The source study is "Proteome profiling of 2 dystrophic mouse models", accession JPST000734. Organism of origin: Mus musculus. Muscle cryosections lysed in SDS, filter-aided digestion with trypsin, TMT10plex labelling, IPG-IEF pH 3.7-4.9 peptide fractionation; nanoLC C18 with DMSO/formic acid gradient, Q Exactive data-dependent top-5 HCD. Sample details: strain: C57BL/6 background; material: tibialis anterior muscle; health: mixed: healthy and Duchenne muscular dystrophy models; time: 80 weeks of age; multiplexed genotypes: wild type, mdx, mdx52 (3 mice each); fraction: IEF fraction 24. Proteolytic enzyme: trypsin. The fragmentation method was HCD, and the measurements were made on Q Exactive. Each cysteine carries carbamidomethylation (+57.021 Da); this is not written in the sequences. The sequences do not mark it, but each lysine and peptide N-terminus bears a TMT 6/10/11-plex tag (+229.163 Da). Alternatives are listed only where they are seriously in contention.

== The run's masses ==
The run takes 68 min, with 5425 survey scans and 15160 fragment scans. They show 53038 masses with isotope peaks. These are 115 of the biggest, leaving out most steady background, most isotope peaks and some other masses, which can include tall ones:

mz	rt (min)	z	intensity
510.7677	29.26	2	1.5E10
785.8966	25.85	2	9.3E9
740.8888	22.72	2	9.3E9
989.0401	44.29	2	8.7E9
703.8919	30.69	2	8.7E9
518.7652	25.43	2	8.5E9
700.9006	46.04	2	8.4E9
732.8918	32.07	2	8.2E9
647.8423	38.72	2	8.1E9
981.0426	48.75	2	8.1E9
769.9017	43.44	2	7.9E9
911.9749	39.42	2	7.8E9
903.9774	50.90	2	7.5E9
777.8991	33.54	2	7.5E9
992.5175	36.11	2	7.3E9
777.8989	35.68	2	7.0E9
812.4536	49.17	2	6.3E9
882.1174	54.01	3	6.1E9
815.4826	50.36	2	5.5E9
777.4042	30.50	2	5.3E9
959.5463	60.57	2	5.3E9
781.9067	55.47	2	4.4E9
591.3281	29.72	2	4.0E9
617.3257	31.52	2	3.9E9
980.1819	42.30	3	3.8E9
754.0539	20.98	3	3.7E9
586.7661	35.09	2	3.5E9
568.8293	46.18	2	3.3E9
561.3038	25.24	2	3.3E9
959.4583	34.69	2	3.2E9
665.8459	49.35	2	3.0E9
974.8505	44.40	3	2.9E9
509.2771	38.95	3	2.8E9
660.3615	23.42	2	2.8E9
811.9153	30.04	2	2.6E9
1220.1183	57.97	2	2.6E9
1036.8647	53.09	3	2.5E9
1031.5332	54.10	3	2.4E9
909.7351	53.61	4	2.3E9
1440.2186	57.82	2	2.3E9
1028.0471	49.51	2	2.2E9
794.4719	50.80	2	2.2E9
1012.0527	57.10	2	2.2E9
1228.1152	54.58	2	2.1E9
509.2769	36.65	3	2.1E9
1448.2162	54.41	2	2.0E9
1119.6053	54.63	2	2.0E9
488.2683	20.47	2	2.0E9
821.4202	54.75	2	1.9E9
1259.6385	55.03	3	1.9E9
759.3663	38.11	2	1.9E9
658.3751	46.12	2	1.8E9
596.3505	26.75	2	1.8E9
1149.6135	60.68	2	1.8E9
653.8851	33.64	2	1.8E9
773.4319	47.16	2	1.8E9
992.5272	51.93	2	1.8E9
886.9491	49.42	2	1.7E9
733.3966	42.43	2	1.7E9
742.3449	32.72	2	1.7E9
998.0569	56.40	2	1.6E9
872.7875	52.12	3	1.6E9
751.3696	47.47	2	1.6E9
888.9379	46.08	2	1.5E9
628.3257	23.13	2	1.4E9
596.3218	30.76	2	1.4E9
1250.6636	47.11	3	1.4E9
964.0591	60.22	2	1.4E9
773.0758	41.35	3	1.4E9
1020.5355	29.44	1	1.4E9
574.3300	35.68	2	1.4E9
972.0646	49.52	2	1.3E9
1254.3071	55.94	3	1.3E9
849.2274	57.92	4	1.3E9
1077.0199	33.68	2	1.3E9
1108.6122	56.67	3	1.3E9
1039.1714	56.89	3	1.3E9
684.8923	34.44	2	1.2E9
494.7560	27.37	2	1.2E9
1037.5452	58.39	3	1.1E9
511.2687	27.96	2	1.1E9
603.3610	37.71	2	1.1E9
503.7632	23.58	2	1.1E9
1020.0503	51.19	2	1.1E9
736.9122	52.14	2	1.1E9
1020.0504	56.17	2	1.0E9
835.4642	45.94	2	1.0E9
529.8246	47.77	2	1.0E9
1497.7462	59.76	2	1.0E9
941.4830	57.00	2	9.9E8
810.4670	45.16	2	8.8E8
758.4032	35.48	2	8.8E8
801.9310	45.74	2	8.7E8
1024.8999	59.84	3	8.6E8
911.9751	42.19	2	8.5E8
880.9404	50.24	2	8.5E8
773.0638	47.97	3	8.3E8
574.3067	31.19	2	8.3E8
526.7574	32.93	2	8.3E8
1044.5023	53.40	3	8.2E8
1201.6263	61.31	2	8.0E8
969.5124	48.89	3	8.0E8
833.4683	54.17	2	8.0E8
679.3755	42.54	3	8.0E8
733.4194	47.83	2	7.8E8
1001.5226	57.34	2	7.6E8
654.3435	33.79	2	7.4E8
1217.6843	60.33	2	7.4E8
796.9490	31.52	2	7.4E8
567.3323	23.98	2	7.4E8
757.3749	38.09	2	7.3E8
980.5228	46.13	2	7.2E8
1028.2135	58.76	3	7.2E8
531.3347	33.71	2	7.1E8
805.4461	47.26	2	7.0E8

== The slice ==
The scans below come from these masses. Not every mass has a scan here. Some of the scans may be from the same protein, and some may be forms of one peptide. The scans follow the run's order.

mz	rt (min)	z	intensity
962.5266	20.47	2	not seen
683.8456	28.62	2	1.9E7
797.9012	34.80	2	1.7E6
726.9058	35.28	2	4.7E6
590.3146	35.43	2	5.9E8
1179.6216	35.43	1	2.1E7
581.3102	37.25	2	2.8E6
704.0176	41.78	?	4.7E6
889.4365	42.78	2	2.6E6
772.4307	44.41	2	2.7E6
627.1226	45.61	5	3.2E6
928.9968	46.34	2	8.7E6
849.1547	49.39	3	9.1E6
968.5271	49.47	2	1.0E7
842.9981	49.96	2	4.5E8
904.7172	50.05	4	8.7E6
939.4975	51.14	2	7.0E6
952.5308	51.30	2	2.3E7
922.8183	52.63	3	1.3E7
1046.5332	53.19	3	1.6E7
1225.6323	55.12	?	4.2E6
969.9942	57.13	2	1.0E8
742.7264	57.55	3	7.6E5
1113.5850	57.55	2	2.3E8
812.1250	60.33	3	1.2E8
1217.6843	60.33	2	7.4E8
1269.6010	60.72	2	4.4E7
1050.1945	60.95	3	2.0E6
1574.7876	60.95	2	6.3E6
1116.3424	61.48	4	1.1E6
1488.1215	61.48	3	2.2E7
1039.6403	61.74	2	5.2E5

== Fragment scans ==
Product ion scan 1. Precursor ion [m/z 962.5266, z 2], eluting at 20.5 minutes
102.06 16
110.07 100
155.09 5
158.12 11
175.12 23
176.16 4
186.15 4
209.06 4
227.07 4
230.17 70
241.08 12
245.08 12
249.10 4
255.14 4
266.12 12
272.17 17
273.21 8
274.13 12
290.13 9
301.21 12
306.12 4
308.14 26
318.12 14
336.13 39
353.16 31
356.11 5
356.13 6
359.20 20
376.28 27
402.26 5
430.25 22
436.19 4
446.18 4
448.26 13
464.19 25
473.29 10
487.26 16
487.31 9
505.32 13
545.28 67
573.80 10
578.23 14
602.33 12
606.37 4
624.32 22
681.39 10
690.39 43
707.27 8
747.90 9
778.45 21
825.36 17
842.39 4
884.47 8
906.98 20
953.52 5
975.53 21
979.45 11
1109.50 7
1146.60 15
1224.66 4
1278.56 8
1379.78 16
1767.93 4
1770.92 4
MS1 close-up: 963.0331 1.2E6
Match: AEN[Deamidated]EKDATTEK
Posterior probability: 0.99
Labelled peaks: {"376.28": "y1", "505.32": "y2", "606.37": "y3", "778.45": "y5", "1379.78": "y8", "690.39": "y8^2", "747.90": "y9^2", "301.21": "b1", "430.25": "b2", "545.28": "b3", "1146.60": "b6", "573.80": "b6^2", "487.31": "y2-H2O", "681.39": "y8-H2O^2", "273.21": "a1", "402.26": "a2", "953.52": "p-H2O^2", "602.33": "int(N[Deamidated]EK)", "102.06": "imm. E", "230.17": "cleaved tag"}

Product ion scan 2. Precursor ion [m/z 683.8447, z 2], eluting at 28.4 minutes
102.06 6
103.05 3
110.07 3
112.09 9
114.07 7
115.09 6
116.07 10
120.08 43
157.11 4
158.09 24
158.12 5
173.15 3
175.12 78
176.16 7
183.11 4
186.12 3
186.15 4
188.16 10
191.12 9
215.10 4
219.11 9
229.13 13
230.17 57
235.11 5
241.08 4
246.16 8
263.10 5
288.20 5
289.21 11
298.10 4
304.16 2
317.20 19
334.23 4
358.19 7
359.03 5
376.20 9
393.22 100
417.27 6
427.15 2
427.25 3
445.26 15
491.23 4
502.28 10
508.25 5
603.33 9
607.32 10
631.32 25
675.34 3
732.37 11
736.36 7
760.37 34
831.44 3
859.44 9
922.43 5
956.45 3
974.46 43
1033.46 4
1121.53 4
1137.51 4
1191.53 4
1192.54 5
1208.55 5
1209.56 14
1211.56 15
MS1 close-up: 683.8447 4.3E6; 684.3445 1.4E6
Match: SQGEEVDFAR
Posterior probability: 0.99
Labelled peaks: {"175.12": "y1", "246.16": "y2", "393.22": "y3", "508.25": "y4", "607.32": "y5", "304.16": "y5^2", "736.36": "y6", "922.43": "y8", "317.20": "b1", "445.26": "b2", "502.28": "b3", "631.32": "b4", "760.37": "b5", "859.44": "b6", "974.46": "b7", "1121.53": "b8", "157.11": "y1-H2O", "158.09": "y1-NH3", "229.13": "y2-NH3", "376.20": "y3-NH3", "491.23": "y4-NH3", "1033.46": "y9-NH3", "427.25": "b2-H2O", "956.45": "b7-H2O", "289.21": "a1", "417.27": "a2", "603.33": "a4", "732.37": "a5", "831.44": "a6", "191.12": "int(FA-CO)", "215.10": "int(VD)", "219.11": "int(FA)", "235.11": "int(DF-CO)", "263.10": "int(DF)", "102.06": "imm. E", "112.09": "imm. R-NH3", "120.08": "imm. F", "230.17": "cleaved tag"}

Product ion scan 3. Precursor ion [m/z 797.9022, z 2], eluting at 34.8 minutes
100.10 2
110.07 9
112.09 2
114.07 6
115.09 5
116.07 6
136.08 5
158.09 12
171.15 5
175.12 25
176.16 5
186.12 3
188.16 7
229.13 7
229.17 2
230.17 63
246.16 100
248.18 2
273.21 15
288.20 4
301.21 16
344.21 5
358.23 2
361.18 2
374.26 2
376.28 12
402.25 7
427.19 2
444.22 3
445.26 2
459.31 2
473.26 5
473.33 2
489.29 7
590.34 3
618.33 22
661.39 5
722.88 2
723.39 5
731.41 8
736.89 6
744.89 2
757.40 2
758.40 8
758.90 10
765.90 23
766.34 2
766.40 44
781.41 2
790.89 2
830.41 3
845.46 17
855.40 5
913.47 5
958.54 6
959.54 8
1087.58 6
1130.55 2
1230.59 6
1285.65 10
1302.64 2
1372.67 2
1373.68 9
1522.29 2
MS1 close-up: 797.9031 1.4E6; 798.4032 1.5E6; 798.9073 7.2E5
Match: ATSELNLEM[Oxidation]DAR
Posterior probability: 0.99
Labelled peaks: {"175.12": "y1", "246.16": "y2", "361.18": "y3", "301.21": "b1", "402.25": "b2", "489.29": "b3", "618.33": "b4", "731.41": "b5", "845.46": "b6", "958.54": "b7", "1087.58": "b8", "158.09": "y1-NH3", "229.13": "y2-NH3", "444.22": "y4-CH4SO", "913.47": "y8-CH4SO", "1230.59": "y11-CH4SO", "1285.65": "b10-CH4SO", "273.21": "a1", "374.26": "a2", "590.34": "a4", "765.90": "p-CH4SO^2", "112.09": "imm. R-NH3", "230.17": "cleaved tag", "959.54": "b7 isotope"}

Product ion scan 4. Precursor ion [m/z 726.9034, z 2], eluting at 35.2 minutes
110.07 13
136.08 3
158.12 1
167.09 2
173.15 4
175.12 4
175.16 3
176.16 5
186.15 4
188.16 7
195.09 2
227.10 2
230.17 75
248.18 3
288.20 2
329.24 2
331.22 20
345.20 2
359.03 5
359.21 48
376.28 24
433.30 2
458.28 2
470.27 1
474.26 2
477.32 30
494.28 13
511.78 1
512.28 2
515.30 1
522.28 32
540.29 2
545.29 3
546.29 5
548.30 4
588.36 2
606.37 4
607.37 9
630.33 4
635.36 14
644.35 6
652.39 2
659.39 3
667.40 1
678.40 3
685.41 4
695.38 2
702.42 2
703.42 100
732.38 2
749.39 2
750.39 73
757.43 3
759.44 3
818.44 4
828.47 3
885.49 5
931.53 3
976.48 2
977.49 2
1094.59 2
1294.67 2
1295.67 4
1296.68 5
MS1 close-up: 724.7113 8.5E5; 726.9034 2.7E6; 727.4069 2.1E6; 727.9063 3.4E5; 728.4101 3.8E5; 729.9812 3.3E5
Match: EYIDPETK
Posterior probability: 0.99
Labelled peaks: {"376.28": "y1", "477.32": "y2", "606.37": "y3", "703.42": "y4", "818.44": "y5", "931.53": "y6", "1094.59": "y7", "359.21": "b1", "522.28": "b2", "635.36": "b3", "750.39": "b4", "976.48": "b6", "588.36": "y3-H2O", "685.41": "y4-H2O", "732.38": "b4-H2O", "331.22": "a1", "494.28": "a2", "607.37": "a3", "227.10": "int(PE)", "136.08": "imm. Y", "230.17": "cleaved tag", "977.49": "b6 isotope"}

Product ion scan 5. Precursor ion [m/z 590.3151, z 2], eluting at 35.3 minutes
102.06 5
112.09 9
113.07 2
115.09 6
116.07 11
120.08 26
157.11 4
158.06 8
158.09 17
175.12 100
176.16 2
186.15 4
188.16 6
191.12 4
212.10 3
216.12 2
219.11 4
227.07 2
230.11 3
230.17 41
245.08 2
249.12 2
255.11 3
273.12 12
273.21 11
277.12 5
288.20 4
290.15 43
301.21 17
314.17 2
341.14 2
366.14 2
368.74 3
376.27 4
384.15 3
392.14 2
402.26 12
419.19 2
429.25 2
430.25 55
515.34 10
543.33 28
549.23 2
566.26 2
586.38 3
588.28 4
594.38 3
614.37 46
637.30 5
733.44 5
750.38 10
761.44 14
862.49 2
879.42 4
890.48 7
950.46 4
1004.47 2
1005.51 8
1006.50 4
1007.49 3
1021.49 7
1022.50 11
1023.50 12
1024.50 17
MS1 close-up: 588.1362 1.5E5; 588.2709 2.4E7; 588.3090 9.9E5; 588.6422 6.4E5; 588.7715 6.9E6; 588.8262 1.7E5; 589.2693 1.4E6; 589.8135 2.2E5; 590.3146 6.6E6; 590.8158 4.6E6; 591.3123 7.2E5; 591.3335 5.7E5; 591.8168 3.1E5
Match: AEIAFEDR
Posterior probability: 0.99
Labelled peaks: {"175.12": "y1", "290.15": "y2", "419.19": "y3", "566.26": "y4", "637.30": "y5", "750.38": "y6", "879.42": "y7", "301.21": "b1", "430.25": "b2", "543.33": "b3", "614.37": "b4", "761.44": "b5", "890.48": "b6", "1005.51": "b7", "157.11": "y1-H2O", "158.09": "y1-NH3", "273.12": "y2-NH3", "549.23": "y4-NH3", "273.21": "a1", "402.26": "a2", "515.34": "a3", "586.38": "a4", "733.44": "a5", "862.49": "a6", "191.12": "int(AF-CO)", "219.11": "int(AF)", "227.07": "int(ED-H2O)", "245.08": "int(ED)", "249.12": "int(FE-CO)", "277.12": "int(FE)", "314.17": "int(EIA)", "392.14": "int(FED)", "102.06": "imm. E", "112.09": "imm. R-NH3", "120.08": "imm. F", "230.17": "cleaved tag"}

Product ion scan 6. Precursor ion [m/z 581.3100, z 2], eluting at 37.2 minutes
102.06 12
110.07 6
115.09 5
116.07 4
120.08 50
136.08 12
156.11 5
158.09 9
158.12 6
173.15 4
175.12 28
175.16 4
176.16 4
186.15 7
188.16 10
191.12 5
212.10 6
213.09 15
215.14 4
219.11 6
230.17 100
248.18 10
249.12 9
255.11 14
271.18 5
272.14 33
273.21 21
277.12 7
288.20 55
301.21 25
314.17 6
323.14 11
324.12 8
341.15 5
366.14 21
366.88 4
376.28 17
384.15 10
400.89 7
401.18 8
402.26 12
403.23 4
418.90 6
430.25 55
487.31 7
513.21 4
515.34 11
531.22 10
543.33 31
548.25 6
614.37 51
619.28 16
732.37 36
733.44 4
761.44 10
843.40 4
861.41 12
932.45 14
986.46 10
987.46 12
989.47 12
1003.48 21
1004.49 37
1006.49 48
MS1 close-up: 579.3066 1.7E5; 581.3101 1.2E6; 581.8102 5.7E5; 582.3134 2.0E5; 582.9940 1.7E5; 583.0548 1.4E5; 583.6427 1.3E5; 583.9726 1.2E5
Against scan 5, the neutral mass is about 18.01 Da lighter. Shared peaks include scan 5's b1, b2, b3, b4, b5 and y1. Shifted by that mass: that scan's y2 to 272.14, y3 to 401.18, y4 to 548.25, y5 to 619.28, y6 to 732.37.
Match: AEIAFED[Dehydrated]R
Posterior probability: 0.90
Labelled peaks: {"175.12": "y1", "272.14": "y2", "401.18": "y3", "548.25": "y4", "619.28": "y5", "732.37": "y6", "861.41": "y7", "301.21": "b1", "430.25": "b2", "543.33": "b3", "614.37": "b4", "761.44": "b5", "158.09": "y1-NH3", "255.11": "y2-NH3", "384.15": "y3-NH3", "531.22": "y4-NH3", "843.40": "y7-H2O", "273.21": "a1", "402.26": "a2", "515.34": "a3", "733.44": "a5", "191.12": "int(AF-CO)", "219.11": "int(AF)", "249.12": "int(FE-CO)", "277.12": "int(FE)", "314.17": "int(EIA)", "102.06": "imm. E", "120.08": "imm. F", "230.17": "cleaved tag"}

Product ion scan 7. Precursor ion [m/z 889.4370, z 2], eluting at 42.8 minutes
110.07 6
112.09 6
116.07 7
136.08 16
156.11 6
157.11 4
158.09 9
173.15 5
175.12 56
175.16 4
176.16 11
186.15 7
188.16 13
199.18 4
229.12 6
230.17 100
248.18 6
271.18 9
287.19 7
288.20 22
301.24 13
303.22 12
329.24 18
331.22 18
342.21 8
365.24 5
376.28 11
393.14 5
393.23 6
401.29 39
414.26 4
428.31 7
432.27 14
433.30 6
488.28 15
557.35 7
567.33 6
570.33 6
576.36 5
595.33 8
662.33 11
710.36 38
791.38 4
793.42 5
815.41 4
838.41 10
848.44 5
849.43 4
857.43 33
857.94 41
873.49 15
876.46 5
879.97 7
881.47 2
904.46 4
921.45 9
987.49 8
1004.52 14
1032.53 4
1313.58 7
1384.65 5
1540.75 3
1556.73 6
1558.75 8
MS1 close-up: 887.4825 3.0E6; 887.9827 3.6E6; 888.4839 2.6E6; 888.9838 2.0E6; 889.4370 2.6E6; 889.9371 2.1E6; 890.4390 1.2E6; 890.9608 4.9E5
Match: TTYDQM[Oxidation]YNDLLR
Posterior probability: 0.99
Labelled peaks: {"175.12": "y1", "288.20": "y2", "401.29": "y3", "793.42": "y6", "331.22": "b1", "432.27": "b2", "595.33": "b3", "710.36": "b4", "838.41": "b5", "157.11": "y1-H2O", "158.09": "y1-NH3", "271.18": "y2-NH3", "876.46": "y7-CH4SO", "1004.52": "y8-CH4SO", "414.26": "b2-H2O", "921.45": "b6-CH4SO", "1313.58": "b9-CH4SO", "303.22": "a1", "567.33": "a3", "857.43": "p-CH4SO^2", "393.14": "int(YND)", "112.09": "imm. R-NH3", "136.08": "imm. Y", "230.17": "cleaved tag", "857.94": "p-CH4SO^2 isotope"}

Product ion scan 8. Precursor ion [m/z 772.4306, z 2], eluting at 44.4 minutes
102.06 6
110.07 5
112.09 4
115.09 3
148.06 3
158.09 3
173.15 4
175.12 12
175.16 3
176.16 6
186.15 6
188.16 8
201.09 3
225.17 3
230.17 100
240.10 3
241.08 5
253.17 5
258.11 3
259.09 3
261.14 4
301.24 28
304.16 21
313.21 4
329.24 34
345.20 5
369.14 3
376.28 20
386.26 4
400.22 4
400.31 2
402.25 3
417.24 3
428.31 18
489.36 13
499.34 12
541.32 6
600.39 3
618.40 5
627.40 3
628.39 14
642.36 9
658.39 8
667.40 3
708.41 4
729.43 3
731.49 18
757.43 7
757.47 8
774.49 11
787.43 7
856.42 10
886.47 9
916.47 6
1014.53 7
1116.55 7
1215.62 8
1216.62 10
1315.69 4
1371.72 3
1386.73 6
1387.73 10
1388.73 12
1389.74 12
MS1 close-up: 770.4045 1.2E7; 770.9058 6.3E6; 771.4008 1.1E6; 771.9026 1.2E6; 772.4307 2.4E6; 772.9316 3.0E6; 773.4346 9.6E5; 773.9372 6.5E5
Match: VVAEEEQLRLE
Posterior probability: 0.99
Labelled peaks: {"148.06": "y1", "261.14": "y2", "417.24": "y3", "658.39": "y5", "787.43": "y6", "916.47": "y7", "1116.55": "y9", "1215.62": "y10", "329.24": "b1", "428.31": "b2", "499.34": "b3", "628.39": "b4", "757.43": "b5", "886.47": "b6", "1014.53": "b7", "642.36": "b9^2", "400.22": "y3-NH3", "301.24": "a1", "400.31": "a2", "600.39": "a4", "729.43": "a5", "102.06": "imm. E", "112.09": "imm. R-NH3", "230.17": "cleaved tag", "1216.62": "y10 isotope"}

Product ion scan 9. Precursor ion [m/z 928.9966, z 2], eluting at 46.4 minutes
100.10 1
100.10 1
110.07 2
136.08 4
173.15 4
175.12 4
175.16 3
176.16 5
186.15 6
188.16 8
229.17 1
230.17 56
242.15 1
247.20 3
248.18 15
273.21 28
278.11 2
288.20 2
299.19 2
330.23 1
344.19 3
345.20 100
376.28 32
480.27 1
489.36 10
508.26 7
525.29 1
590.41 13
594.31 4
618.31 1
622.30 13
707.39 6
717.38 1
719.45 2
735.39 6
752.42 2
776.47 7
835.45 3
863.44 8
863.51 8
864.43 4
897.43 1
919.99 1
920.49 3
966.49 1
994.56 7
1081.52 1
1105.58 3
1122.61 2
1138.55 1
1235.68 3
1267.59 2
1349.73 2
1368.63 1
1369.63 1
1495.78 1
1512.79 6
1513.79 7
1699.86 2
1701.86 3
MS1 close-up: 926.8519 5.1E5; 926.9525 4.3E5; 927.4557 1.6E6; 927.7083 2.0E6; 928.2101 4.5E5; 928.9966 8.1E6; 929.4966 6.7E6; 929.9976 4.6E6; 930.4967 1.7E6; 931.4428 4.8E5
Match: N[Deamidated]YNLQMSGETLK
Posterior probability: 0.99
Labelled peaks: {"376.28": "y1", "489.36": "y2", "590.41": "y3", "719.45": "y4", "776.47": "y5", "863.51": "y6", "1122.61": "y8", "1235.68": "y9", "1349.73": "y10", "1512.79": "y11", "345.20": "b1", "508.26": "b2", "622.30": "b3", "735.39": "b4", "863.44": "b5", "1081.52": "b7", "1138.55": "b8", "1267.59": "b9", "1368.63": "b10", "1105.58": "y8-NH3", "1495.78": "y11-NH3", "717.38": "b4-H2O", "480.27": "a2", "594.31": "a3", "707.39": "a4", "835.45": "a5", "919.99": "p-H2O^2", "920.49": "p-NH3^2", "242.15": "int(LQ)", "278.11": "int(YN)", "136.08": "imm. Y", "230.17": "cleaved tag", "1369.63": "b10 isotope", "1513.79": "y11 isotope"}

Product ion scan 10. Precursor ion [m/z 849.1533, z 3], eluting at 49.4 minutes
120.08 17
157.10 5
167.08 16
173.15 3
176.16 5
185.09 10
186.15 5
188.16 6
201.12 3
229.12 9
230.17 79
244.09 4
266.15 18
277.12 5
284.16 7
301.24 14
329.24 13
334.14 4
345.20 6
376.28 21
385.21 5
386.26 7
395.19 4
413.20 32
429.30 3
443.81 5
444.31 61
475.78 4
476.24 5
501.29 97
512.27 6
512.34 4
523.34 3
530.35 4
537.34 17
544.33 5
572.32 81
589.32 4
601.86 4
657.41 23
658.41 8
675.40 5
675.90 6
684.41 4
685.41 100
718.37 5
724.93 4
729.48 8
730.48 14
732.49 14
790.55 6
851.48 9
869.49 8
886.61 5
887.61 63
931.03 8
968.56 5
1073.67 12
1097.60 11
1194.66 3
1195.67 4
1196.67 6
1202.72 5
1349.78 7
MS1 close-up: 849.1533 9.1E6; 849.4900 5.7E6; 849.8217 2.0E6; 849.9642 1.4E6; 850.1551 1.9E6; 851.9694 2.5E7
Match: VGDAIPSVEVFEGEPGKK
Posterior probability: 0.99
Labelled peaks: {"376.28": "y1", "790.55": "y3", "887.61": "y4", "444.31": "y4^2", "1073.67": "y6", "537.34": "y6^2", "1202.72": "y7", "601.86": "y7^2", "1349.78": "y8", "675.40": "y8^2", "724.93": "y9^2", "931.03": "y13^2", "329.24": "b1", "386.26": "b2", "501.29": "b3", "572.32": "b4", "685.41": "b5", "869.49": "b7", "968.56": "b8", "1097.60": "b9", "1196.67": "b10", "851.48": "b7-H2O", "301.24": "a1", "544.33": "a4", "657.41": "a5", "157.10": "int(PS-CO)", "167.08": "int(PS-H2O)", "185.09": "int(PS)", "201.12": "int(VE-CO)", "229.12": "int(VE)", "244.09": "int(GDA)", "266.15": "int(PSV-H2O)", "277.12": "int(FE)", "284.16": "int(PSV)", "334.14": "int(FEG)", "413.20": "int(PSVE)", "512.27": "int(PSVEV)", "512.34": "int(PGK)", "120.08": "imm. F", "230.17": "cleaved tag", "675.90": "y8^2 isotope"}

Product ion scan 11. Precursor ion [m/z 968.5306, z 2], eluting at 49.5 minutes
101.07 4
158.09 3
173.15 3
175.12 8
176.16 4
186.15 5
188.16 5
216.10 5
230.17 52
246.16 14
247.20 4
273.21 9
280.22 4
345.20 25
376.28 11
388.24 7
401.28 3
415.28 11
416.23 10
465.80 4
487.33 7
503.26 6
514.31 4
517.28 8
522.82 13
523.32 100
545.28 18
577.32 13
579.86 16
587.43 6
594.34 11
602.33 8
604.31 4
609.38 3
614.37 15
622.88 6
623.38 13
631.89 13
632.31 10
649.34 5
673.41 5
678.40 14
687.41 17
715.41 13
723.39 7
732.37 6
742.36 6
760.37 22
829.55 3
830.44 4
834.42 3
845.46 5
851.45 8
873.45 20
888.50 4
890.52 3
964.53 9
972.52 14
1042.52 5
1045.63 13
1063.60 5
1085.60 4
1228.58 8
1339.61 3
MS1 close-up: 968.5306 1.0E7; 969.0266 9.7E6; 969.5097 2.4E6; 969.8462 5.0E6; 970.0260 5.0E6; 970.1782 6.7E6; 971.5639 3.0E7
Match: DAESQLVLQEW[Dioxidation]K
Posterior probability: 0.90
Labelled peaks: {"376.28": "y1", "594.34": "y2", "723.39": "y3", "851.45": "y4", "964.53": "y5", "1063.60": "y6", "345.20": "b1", "416.23": "b2", "545.28": "b3", "632.31": "b4", "760.37": "b5", "873.45": "b6", "972.52": "b7", "1085.60": "b8", "577.32": "y2-NH3", "834.42": "y4-NH3", "742.36": "b5-H2O", "388.24": "a2", "517.28": "a3", "604.31": "a4", "732.37": "a5", "845.46": "a6", "101.07": "imm. Q", "230.17": "cleaved tag"}

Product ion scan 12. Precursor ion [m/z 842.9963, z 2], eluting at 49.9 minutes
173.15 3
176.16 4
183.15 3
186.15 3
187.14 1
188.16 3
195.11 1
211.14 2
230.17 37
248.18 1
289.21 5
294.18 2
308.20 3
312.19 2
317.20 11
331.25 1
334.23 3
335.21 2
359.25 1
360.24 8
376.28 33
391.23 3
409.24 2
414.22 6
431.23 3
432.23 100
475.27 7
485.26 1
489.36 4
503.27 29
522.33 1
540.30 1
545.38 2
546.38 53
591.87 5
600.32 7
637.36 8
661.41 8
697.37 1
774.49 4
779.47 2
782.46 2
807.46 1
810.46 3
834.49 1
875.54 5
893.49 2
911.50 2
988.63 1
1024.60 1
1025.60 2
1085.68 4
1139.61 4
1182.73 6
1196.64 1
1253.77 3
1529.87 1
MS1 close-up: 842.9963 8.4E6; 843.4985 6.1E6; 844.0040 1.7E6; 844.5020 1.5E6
Match: not identified

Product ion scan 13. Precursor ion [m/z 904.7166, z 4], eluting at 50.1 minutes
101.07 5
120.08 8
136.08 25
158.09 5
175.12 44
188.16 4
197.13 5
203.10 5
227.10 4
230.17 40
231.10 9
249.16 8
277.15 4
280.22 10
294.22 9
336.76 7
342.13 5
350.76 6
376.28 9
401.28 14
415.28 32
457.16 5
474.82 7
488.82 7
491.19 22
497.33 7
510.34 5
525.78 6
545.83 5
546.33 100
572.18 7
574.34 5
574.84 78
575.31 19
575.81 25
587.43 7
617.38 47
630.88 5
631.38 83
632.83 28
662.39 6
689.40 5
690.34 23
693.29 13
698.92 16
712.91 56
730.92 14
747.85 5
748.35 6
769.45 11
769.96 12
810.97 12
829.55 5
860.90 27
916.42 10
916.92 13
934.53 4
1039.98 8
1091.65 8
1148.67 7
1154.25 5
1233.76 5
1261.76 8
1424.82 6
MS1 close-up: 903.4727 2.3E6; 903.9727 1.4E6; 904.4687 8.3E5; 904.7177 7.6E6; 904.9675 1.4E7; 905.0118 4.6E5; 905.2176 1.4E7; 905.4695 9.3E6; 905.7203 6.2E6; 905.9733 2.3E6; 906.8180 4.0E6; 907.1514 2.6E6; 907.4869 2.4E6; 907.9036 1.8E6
Match: KLEFDGLYITEQPEDDDVKGQW[Dioxidation]DR
Posterior probability: 0.85
Labelled peaks: {"175.12": "y1", "693.29": "y5", "525.78": "y6^2", "575.31": "y7^2", "632.83": "y8^2", "690.34": "y9^2", "747.85": "y10^2", "860.90": "y12^2", "1039.98": "y15^2", "587.43": "b1", "294.22": "b1^2", "350.76": "b2^2", "829.55": "b3", "415.28": "b3^2", "488.82": "b4^2", "1091.65": "b5", "546.33": "b5^2", "1148.67": "b6", "574.84": "b6^2", "1261.76": "b7", "631.38": "b7^2", "1424.82": "b8", "712.91": "b8^2", "769.45": "b9^2", "158.09": "y1-NH3", "491.19": "y3-NH3", "916.42": "y13-NH3^2", "810.97": "b10-H2O^2", "1233.76": "a7", "203.10": "int(TE-CO)", "227.10": "int(PE)", "231.10": "int(TE)", "249.16": "int(LY-CO)", "277.15": "int(LY)", "342.13": "int(PED)", "457.16": "int(PEDD)", "572.18": "int(PEDDD)", "101.07": "imm. Q", "120.08": "imm. F", "136.08": "imm. Y", "230.17": "cleaved tag", "575.81": "y7^2 isotope", "748.35": "y10^2 isotope", "769.96": "b9^2 isotope", "916.92": "y13-NH3^2 isotope"}

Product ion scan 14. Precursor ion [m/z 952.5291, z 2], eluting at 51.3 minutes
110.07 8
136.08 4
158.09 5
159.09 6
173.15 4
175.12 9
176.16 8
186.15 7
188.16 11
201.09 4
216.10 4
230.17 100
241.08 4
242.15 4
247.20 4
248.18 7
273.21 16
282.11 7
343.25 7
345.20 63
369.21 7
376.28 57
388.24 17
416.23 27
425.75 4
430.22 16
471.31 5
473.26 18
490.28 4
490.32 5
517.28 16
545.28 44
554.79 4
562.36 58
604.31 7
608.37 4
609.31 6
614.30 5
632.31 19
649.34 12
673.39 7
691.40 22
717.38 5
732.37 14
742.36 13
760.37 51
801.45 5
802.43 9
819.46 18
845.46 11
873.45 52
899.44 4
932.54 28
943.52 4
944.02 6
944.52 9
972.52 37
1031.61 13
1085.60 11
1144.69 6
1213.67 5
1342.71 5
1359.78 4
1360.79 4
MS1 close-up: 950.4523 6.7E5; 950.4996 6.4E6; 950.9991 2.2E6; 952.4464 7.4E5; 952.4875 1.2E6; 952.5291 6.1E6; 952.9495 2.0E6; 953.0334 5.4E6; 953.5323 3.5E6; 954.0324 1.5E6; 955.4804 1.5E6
Against scan 11, this peptide measures about 32.00 Da lighter. Shared peaks include scan 11's b2, b3, b4, b5, b6, b7, b8 and y1. Shifted by that mass: that scan's y2 to 562.36, y3 to 691.40, y4 to 819.46, y5 to 932.54, y6 to 1031.61.
Match: DAESQLVLQEWK
Posterior probability: 0.99
Labelled peaks: {"376.28": "y1", "562.36": "y2", "691.40": "y3", "819.46": "y4", "932.54": "y5", "1031.61": "y6", "1144.69": "y7", "1359.78": "y9", "345.20": "b1", "416.23": "b2", "545.28": "b3", "632.31": "b4", "760.37": "b5", "873.45": "b6", "972.52": "b7", "1085.60": "b8", "1213.67": "b9", "1342.71": "b10", "673.39": "y3-H2O", "801.45": "y4-H2O", "802.43": "y4-NH3", "614.30": "b4-H2O", "742.36": "b5-H2O", "388.24": "a2", "517.28": "a3", "604.31": "a4", "732.37": "a5", "845.46": "a6", "944.52": "a7", "943.52": "p-H2O^2", "944.02": "p-NH3^2", "201.09": "int(AE)", "216.10": "int(SQ)", "242.15": "int(QL)", "159.09": "imm. W", "230.17": "cleaved tag", "1360.79": "y9 isotope"}

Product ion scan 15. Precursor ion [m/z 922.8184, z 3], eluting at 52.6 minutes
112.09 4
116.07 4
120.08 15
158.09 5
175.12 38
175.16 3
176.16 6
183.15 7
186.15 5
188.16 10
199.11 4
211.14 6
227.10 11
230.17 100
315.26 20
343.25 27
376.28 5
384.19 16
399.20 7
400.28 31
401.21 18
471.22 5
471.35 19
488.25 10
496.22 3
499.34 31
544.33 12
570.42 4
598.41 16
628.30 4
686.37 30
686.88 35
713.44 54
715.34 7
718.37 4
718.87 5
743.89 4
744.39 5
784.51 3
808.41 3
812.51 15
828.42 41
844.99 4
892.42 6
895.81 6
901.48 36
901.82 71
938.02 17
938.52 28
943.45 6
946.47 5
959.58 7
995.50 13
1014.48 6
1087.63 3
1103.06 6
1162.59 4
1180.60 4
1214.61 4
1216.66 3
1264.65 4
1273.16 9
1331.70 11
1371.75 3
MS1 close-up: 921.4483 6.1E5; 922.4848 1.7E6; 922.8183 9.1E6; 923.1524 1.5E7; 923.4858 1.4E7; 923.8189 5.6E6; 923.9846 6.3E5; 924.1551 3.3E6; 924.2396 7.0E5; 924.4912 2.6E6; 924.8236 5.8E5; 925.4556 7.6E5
Match: LGVVDVFQEDKADLSGM[Oxidation]SPER
Posterior probability: 0.99
Labelled peaks: {"175.12": "y1", "401.21": "y3", "488.25": "y4", "892.42": "y8", "718.37": "y11^2", "343.25": "b1", "400.28": "b2", "499.34": "b3", "598.41": "b4", "713.44": "b5", "812.51": "b6", "959.58": "b7", "1087.63": "b8", "1331.70": "b10", "844.99": "b11^2", "938.02": "b13^2", "158.09": "y1-NH3", "384.19": "y3-NH3", "471.22": "y4-NH3", "628.30": "y6-CH4SO", "715.34": "y7-CH4SO", "828.42": "y8-CH4SO", "943.45": "y9-CH4SO", "1014.48": "y10-CH4SO", "1371.75": "y11-CH4SO", "686.37": "y11-CH4SO^2", "315.26": "a1", "471.35": "a3", "570.42": "a4", "784.51": "a6", "901.48": "p-CH4SO^3", "199.11": "int(PE-CO)", "227.10": "int(PE)", "544.33": "int(DKA)", "112.09": "imm. R-NH3", "120.08": "imm. F", "230.17": "cleaved tag", "686.88": "y11-CH4SO^2 isotope", "718.87": "y11^2 isotope", "901.82": "p-CH4SO^3 isotope", "938.52": "b13^2 isotope"}

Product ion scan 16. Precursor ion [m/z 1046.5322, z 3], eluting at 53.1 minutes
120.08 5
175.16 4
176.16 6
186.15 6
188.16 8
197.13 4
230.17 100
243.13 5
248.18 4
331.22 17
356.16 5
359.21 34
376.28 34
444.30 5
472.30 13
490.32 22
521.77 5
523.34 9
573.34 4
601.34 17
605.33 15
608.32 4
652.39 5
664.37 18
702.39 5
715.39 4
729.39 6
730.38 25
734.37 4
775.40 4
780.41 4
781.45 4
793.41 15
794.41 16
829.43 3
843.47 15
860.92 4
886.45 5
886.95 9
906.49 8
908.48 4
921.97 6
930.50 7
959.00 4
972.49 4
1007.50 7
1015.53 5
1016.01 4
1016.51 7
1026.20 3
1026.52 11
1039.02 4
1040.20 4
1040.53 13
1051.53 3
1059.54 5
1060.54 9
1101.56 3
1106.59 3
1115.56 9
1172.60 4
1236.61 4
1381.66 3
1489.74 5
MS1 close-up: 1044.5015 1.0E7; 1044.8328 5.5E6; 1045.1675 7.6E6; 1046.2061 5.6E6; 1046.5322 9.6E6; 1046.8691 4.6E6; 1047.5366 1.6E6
Match: ELEEISERLEEAGGATSVQ[Deamidated]IEM[Oxidation]NK
Posterior probability: 0.65
Not ruled out: ELEEISERLEEAGGATSVQIEM[Oxidation]N[Deamidated]K [0.15]; ELEEISERLEEAGGATSVQIEM[Oxidation]NK via the M+1 peak [0.15]
Labelled peaks, taking the likeliest candidate: {"376.28": "y1", "490.32": "y2", "359.21": "b1", "472.30": "b2", "601.34": "b3", "730.38": "b4", "843.47": "b5", "930.50": "b6", "1059.54": "b7", "608.32": "b8^2", "729.39": "b10^2", "829.43": "b12^2", "886.45": "b14^2", "921.97": "b15^2", "972.49": "b16^2", "1016.01": "b17^2", "1381.66": "b23^2", "331.22": "a1", "444.30": "a2", "573.34": "a3", "702.39": "a4", "1040.53": "p-H2O^3", "243.13": "int(LE)", "230.17": "cleaved tag", "886.95": "b14^2 isotope", "1016.51": "b17^2 isotope"}

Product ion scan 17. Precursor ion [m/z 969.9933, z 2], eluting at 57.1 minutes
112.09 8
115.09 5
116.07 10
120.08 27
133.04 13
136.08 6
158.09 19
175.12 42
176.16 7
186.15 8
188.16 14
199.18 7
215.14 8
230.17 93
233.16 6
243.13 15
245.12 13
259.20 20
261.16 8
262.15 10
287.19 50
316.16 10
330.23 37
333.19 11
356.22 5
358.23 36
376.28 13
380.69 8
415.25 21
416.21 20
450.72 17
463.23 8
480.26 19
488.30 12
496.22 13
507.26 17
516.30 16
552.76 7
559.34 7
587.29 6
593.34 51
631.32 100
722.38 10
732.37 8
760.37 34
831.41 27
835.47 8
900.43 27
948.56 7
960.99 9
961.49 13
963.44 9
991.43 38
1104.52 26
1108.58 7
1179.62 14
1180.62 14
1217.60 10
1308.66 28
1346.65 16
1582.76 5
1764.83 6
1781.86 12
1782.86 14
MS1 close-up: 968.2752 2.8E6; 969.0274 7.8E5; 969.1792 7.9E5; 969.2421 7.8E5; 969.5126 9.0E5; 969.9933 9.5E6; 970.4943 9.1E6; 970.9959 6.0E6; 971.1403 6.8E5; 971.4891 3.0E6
Match: GAGTDEACLIEIFASR
Posterior probability: 0.99
Labelled peaks: {"175.12": "y1", "262.15": "y2", "333.19": "y3", "480.26": "y4", "593.34": "y5", "722.38": "y6", "835.47": "y7", "1108.58": "y9", "1179.62": "y10", "1308.66": "y11", "287.19": "b1", "358.23": "b2", "415.25": "b3", "516.30": "b4", "631.32": "b5", "760.37": "b6", "831.41": "b7", "991.43": "b8", "1104.52": "b9", "1217.60": "b10", "1346.65": "b11", "158.09": "y1-NH3", "245.12": "y2-NH3", "316.16": "y3-NH3", "463.23": "y4-NH3", "259.20": "a1", "330.23": "a2", "488.30": "a4", "732.37": "a6", "963.44": "a8", "960.99": "p-H2O^2", "215.14": "int(IE-CO)", "233.16": "int(IF-CO)", "243.13": "int(IE)", "261.16": "int(IF)", "356.22": "int(LIE)", "112.09": "imm. R-NH3", "120.08": "imm. F", "133.04": "imm. C(cam)", "230.17": "cleaved tag", "961.49": "p-H2O^2 isotope", "1180.62": "y10 isotope"}

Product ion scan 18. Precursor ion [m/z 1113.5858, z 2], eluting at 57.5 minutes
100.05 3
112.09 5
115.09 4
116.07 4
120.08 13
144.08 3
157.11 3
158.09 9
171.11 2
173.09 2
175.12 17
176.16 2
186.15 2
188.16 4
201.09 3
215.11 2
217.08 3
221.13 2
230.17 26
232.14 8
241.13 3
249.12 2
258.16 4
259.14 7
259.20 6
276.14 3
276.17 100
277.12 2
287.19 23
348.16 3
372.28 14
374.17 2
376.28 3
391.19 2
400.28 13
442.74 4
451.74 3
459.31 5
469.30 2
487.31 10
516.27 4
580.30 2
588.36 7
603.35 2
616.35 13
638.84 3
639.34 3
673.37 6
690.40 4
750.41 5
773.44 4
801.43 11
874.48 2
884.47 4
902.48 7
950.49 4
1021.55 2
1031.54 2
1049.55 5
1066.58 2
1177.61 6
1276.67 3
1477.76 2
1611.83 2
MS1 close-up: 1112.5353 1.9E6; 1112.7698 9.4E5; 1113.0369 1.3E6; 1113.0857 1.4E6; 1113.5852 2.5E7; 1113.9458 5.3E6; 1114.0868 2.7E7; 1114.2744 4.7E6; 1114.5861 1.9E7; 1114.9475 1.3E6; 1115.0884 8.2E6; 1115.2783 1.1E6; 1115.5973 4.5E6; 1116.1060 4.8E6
Match: GLSEGQTFQVAEFIVDTR
Posterior probability: 0.99
Labelled peaks: {"175.12": "y1", "276.17": "y2", "391.19": "y3", "603.35": "y5", "750.41": "y6", "950.49": "y8", "287.19": "b1", "400.28": "b2", "487.31": "b3", "616.35": "b4", "673.37": "b5", "801.43": "b6", "902.48": "b7", "1049.55": "b8", "1177.61": "b9", "1276.67": "b10", "157.11": "y1-H2O", "158.09": "y1-NH3", "258.16": "y2-H2O", "259.14": "y2-NH3", "374.17": "y3-NH3", "469.30": "b3-H2O", "884.47": "b7-H2O", "1031.54": "b8-H2O", "259.20": "a1", "372.28": "a2", "459.31": "a3", "588.36": "a4", "773.44": "a6", "874.48": "a7", "1021.55": "a8", "171.11": "int(VA)", "173.09": "int(AE-CO)", "201.09": "int(AE)", "217.08": "int(SE)", "221.13": "int(TF-CO)", "249.12": "int(TF)", "276.14": "int(FQ)", "277.12": "int(EF)", "348.16": "int(AEF)", "112.09": "imm. R-NH3", "120.08": "imm. F", "230.17": "cleaved tag"}

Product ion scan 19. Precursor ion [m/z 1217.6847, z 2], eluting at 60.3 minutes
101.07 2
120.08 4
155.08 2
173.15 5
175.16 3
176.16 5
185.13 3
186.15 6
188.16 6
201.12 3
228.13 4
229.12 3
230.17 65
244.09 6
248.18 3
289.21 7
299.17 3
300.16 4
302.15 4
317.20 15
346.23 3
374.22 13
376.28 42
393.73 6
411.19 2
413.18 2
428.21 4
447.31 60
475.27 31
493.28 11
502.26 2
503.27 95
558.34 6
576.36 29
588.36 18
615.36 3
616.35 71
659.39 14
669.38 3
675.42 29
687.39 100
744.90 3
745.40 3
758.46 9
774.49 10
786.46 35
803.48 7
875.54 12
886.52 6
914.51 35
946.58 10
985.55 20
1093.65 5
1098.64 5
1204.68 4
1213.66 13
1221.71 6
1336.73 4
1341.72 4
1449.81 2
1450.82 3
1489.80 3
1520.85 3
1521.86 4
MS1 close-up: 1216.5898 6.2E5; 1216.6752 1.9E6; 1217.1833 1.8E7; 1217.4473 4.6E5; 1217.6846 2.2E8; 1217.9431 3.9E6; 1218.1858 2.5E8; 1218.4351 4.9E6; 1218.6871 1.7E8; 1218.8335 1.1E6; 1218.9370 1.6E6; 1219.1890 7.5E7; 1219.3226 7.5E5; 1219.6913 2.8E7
Match: SGELAVQALDQFATVVEAK
Posterior probability: 0.99
Labelled peaks: {"376.28": "y1", "447.31": "y2", "576.36": "y3", "675.42": "y4", "774.49": "y5", "875.54": "y6", "946.58": "y7", "1093.65": "y8", "1221.71": "y9", "1336.73": "y10", "1449.81": "y11", "1520.85": "y12", "317.20": "b1", "374.22": "b2", "503.27": "b3", "616.35": "b4", "687.39": "b5", "786.46": "b6", "914.51": "b7", "985.55": "b8", "1098.64": "b9", "1213.66": "b10", "1341.72": "b11", "558.34": "y3-H2O", "1204.68": "y9-NH3", "669.38": "b5-H2O", "289.21": "a1", "346.23": "a2", "475.27": "a3", "588.36": "a4", "659.39": "a5", "758.46": "a6", "886.52": "a7", "185.13": "int(LA)", "201.12": "int(TV)", "228.13": "int(VQ)", "229.12": "int(LD)", "244.09": "int(DQ)", "299.17": "int(AVQ)", "300.16": "int(GEL)", "428.21": "int(QALD)", "101.07": "imm. Q", "120.08": "imm. F", "230.17": "cleaved tag", "1450.82": "y11 isotope", "1521.86": "y12 isotope"}

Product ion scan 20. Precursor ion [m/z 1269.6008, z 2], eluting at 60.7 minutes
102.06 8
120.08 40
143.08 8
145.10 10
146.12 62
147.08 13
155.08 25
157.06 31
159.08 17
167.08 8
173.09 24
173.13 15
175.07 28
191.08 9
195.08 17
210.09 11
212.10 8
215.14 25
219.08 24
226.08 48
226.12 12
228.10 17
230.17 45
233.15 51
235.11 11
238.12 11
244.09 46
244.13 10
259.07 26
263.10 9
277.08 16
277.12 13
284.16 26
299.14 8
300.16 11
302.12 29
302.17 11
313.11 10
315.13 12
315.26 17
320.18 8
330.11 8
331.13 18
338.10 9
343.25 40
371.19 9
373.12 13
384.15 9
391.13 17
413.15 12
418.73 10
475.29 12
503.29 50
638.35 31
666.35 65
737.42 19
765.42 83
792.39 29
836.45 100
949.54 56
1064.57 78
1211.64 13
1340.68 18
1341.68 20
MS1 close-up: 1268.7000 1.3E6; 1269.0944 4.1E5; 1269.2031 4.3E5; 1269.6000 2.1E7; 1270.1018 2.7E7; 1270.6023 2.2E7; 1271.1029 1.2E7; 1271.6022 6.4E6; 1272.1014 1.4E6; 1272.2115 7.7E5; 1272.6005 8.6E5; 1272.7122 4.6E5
Match: LCYVALDFEQEM[Oxidation]ATAASSSSL
Posterior probability: 0.90
Labelled peaks: {"343.25": "b1", "503.29": "b2", "666.35": "b3", "765.42": "b4", "836.45": "b5", "949.54": "b6", "1064.57": "b7", "1211.64": "b8", "1340.68": "b9", "315.26": "a1", "475.29": "a2", "638.35": "a3", "737.42": "a4", "226.12": "int(ATA-H2O)", "244.13": "int(ATA)", "300.16": "int(ALD)", "102.06": "imm. E", "120.08": "imm. F", "230.17": "cleaved tag", "1341.68": "b9 isotope"}

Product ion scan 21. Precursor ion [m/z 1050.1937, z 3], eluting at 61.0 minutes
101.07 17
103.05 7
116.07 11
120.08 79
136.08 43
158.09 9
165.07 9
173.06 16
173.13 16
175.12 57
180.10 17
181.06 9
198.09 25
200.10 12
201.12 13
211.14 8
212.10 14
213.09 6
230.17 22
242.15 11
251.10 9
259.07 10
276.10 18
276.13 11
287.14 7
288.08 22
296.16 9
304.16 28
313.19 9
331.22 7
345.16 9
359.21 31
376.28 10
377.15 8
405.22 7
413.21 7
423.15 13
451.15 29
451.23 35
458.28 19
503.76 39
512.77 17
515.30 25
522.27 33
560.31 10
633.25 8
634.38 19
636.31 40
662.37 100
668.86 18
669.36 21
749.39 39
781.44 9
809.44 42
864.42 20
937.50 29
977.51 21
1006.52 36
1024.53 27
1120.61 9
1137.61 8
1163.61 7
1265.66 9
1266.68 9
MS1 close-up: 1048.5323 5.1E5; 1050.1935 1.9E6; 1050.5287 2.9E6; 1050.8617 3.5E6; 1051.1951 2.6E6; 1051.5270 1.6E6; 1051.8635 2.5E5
Match: EVGFFQSIQALM[Oxidation]QTCSVLDLNAFER
Posterior probability: 0.99
Labelled peaks: {"175.12": "y1", "304.16": "y2", "451.23": "y3", "522.27": "y4", "636.31": "y5", "749.39": "y6", "864.42": "y7", "977.51": "y8", "1163.61": "y10", "359.21": "b1", "458.28": "b2", "515.30": "b3", "662.37": "b4", "809.44": "b5", "937.50": "b6", "1024.53": "b7", "1137.61": "b8", "1265.66": "b9", "158.09": "y1-NH3", "287.14": "y2-NH3", "1006.52": "b7-H2O", "331.22": "a1", "634.38": "a4", "781.44": "a5", "173.13": "int(SI-CO)", "200.10": "int(QA)", "201.12": "int(SI)", "242.15": "int(IQ)", "276.10": "int(M[Oxidation]Q)", "276.13": "int(FQ)", "313.19": "int(IQA)", "377.15": "int(M[Oxidation]QT)", "101.07": "imm. Q", "120.08": "imm. F", "230.17": "cleaved tag", "1266.68": "b9 isotope"}

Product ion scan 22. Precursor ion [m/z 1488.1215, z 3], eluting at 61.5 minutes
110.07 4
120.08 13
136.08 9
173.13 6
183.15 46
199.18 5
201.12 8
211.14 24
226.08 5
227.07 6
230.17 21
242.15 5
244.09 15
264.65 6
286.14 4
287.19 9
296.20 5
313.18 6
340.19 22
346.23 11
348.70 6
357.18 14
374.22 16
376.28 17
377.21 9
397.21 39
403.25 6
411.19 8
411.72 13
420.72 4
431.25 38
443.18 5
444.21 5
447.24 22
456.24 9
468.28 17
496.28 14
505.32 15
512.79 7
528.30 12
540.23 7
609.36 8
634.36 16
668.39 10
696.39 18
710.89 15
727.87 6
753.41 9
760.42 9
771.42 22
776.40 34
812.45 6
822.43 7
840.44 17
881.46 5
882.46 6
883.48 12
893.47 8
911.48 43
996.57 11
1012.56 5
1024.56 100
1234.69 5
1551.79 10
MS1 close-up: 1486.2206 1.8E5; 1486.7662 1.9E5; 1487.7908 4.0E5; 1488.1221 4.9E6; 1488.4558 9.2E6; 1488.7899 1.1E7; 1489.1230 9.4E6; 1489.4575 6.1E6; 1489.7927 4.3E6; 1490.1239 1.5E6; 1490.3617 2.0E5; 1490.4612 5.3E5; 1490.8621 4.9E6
Match: GSGPPAGSALPIEGVILSLQDLIGYFEPPSEELQHEEK
Posterior probability: 0.90
Labelled peaks: {"376.28": "y1", "505.32": "y2", "634.36": "y3", "771.42": "y4", "1012.56": "y6", "727.87": "y10^2", "1551.79": "y11", "776.40": "y11^2", "287.19": "b1", "374.22": "b2", "431.25": "b3", "528.30": "b4", "696.39": "b6", "753.41": "b7", "840.44": "b8", "911.48": "b9", "1024.56": "b10", "1234.69": "b12", "377.21": "y4-H2O^2", "881.46": "y5-H2O", "882.46": "y5-NH3", "822.43": "b8-H2O", "893.47": "b9-H2O", "346.23": "a2", "403.25": "a3", "668.39": "a6", "812.45": "a8", "883.48": "a9", "996.57": "a10", "173.13": "int(LS-CO)", "183.15": "int(LP-CO)", "201.12": "int(LS)", "211.14": "int(LP)", "242.15": "int(LQ)", "244.09": "int(QD)", "286.14": "int(EGV)", "340.19": "int(PIE)", "357.18": "int(LQD)", "397.21": "int(PIEG)", "411.19": "int(EPPS)", "443.18": "int(PSEE)", "444.21": "int(SLQD)", "496.28": "int(PIEGV)", "540.23": "int(PPSEE)", "609.36": "int(PIEGVI)", "110.07": "imm. H", "120.08": "imm. F", "136.08": "imm. Y", "230.17": "cleaved tag"}

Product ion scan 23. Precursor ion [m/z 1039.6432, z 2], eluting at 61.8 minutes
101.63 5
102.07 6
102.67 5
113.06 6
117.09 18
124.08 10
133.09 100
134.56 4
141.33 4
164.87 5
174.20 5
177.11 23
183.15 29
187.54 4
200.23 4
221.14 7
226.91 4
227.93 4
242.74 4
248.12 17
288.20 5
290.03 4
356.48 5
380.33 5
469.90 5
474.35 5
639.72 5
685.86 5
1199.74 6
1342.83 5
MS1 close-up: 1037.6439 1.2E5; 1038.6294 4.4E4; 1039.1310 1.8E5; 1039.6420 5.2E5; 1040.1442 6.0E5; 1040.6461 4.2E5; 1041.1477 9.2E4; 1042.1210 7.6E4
Match: unidentified

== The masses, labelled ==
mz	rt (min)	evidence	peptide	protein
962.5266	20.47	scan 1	AEN[Deamidated]EKDATTEK	Ryr1
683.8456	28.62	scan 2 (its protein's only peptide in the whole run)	SQGEEVDFAR	Ddah1 (rests on one peptide)
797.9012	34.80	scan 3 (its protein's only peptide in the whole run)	ATSELNLEM[Oxidation]DAR	Pdgfra (rests on one peptide)
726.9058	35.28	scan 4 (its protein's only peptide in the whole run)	EYIDPETK	Csnk1g2 (or a close relative) (rests on one peptide)
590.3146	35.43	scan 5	AEIAFEDR	Flnc
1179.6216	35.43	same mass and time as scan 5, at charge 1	AEIAFEDR	Flnc
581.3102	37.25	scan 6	AEIAFED[Dehydrated]R	Flnc
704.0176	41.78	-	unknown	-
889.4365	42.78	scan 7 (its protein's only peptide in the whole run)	TTYDQM[Oxidation]YNDLLR	Ssu72 (rests on one peptide)
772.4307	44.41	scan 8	VVAEEEQLRLE	Ryr1
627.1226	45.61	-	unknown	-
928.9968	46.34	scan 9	N[Deamidated]YNLQMSGETLK	Ryr1
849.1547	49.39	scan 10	VGDAIPSVEVFEGEPGKK	Prdx5
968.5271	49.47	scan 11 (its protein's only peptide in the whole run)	DAESQLVLQEW[Dioxidation]K	Nt5dc3 (rests on one peptide)
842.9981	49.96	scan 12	unknown	-
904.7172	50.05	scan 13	KLEFDGLYITEQPEDDDVKGQW[Dioxidation]DR	Ryr1
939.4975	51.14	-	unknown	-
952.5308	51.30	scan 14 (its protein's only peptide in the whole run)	DAESQLVLQEWK	Nt5dc3 (rests on one peptide)
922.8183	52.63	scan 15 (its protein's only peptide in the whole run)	LGVVDVFQEDKADLSGM[Oxidation]SPER	Serpinb9 (rests on one peptide)
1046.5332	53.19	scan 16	ELEEISERLEEAGGATSVQ[Deamidated]IEM[Oxidation]NK (modification uncertain)	Myh7 (or a close relative)
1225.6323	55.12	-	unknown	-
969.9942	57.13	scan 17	GAGTDEACLIEIFASR	Anxa11
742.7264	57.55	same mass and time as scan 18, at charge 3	GLSEGQTFQVAEFIVDTR	Flnc
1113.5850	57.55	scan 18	GLSEGQTFQVAEFIVDTR	Flnc
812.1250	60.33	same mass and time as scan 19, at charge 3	SGELAVQALDQFATVVEAK	Acadvl
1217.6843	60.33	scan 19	SGELAVQALDQFATVVEAK	Acadvl
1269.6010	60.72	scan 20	LCYVALDFEQEM[Oxidation]ATAASSSSL	Actg1 (or a close relative)
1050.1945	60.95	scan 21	EVGFFQSIQALM[Oxidation]QTCSVLDLNAFER	Ryr1
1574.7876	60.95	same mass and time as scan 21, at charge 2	EVGFFQSIQALM[Oxidation]QTCSVLDLNAFER	Ryr1
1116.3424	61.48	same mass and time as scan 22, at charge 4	GSGPPAGSALPIEGVILSLQDLIGYFEPPSEELQHEEK	Ryr1
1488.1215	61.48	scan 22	GSGPPAGSALPIEGVILSLQDLIGYFEPPSEELQHEEK	Ryr1
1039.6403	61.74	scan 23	unknown	-

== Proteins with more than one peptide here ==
- Scans 1, 8, 9, 13, 21 and 22: 6 peptides of Ryanodine receptor 1 (Ryr1, E9PZQ0). These scans cover residues 428-465, 920-931, 1374-1384, 3373-3383, 3828-3852 and 4678-4701 of its 5035 residues.
- Scans 5, 6 and 18: 2 peptides of Filamin-C (Flnc, Q8VHX6). These scans cover residues 2051-2068 and 2358-2365 of its 2726 residues.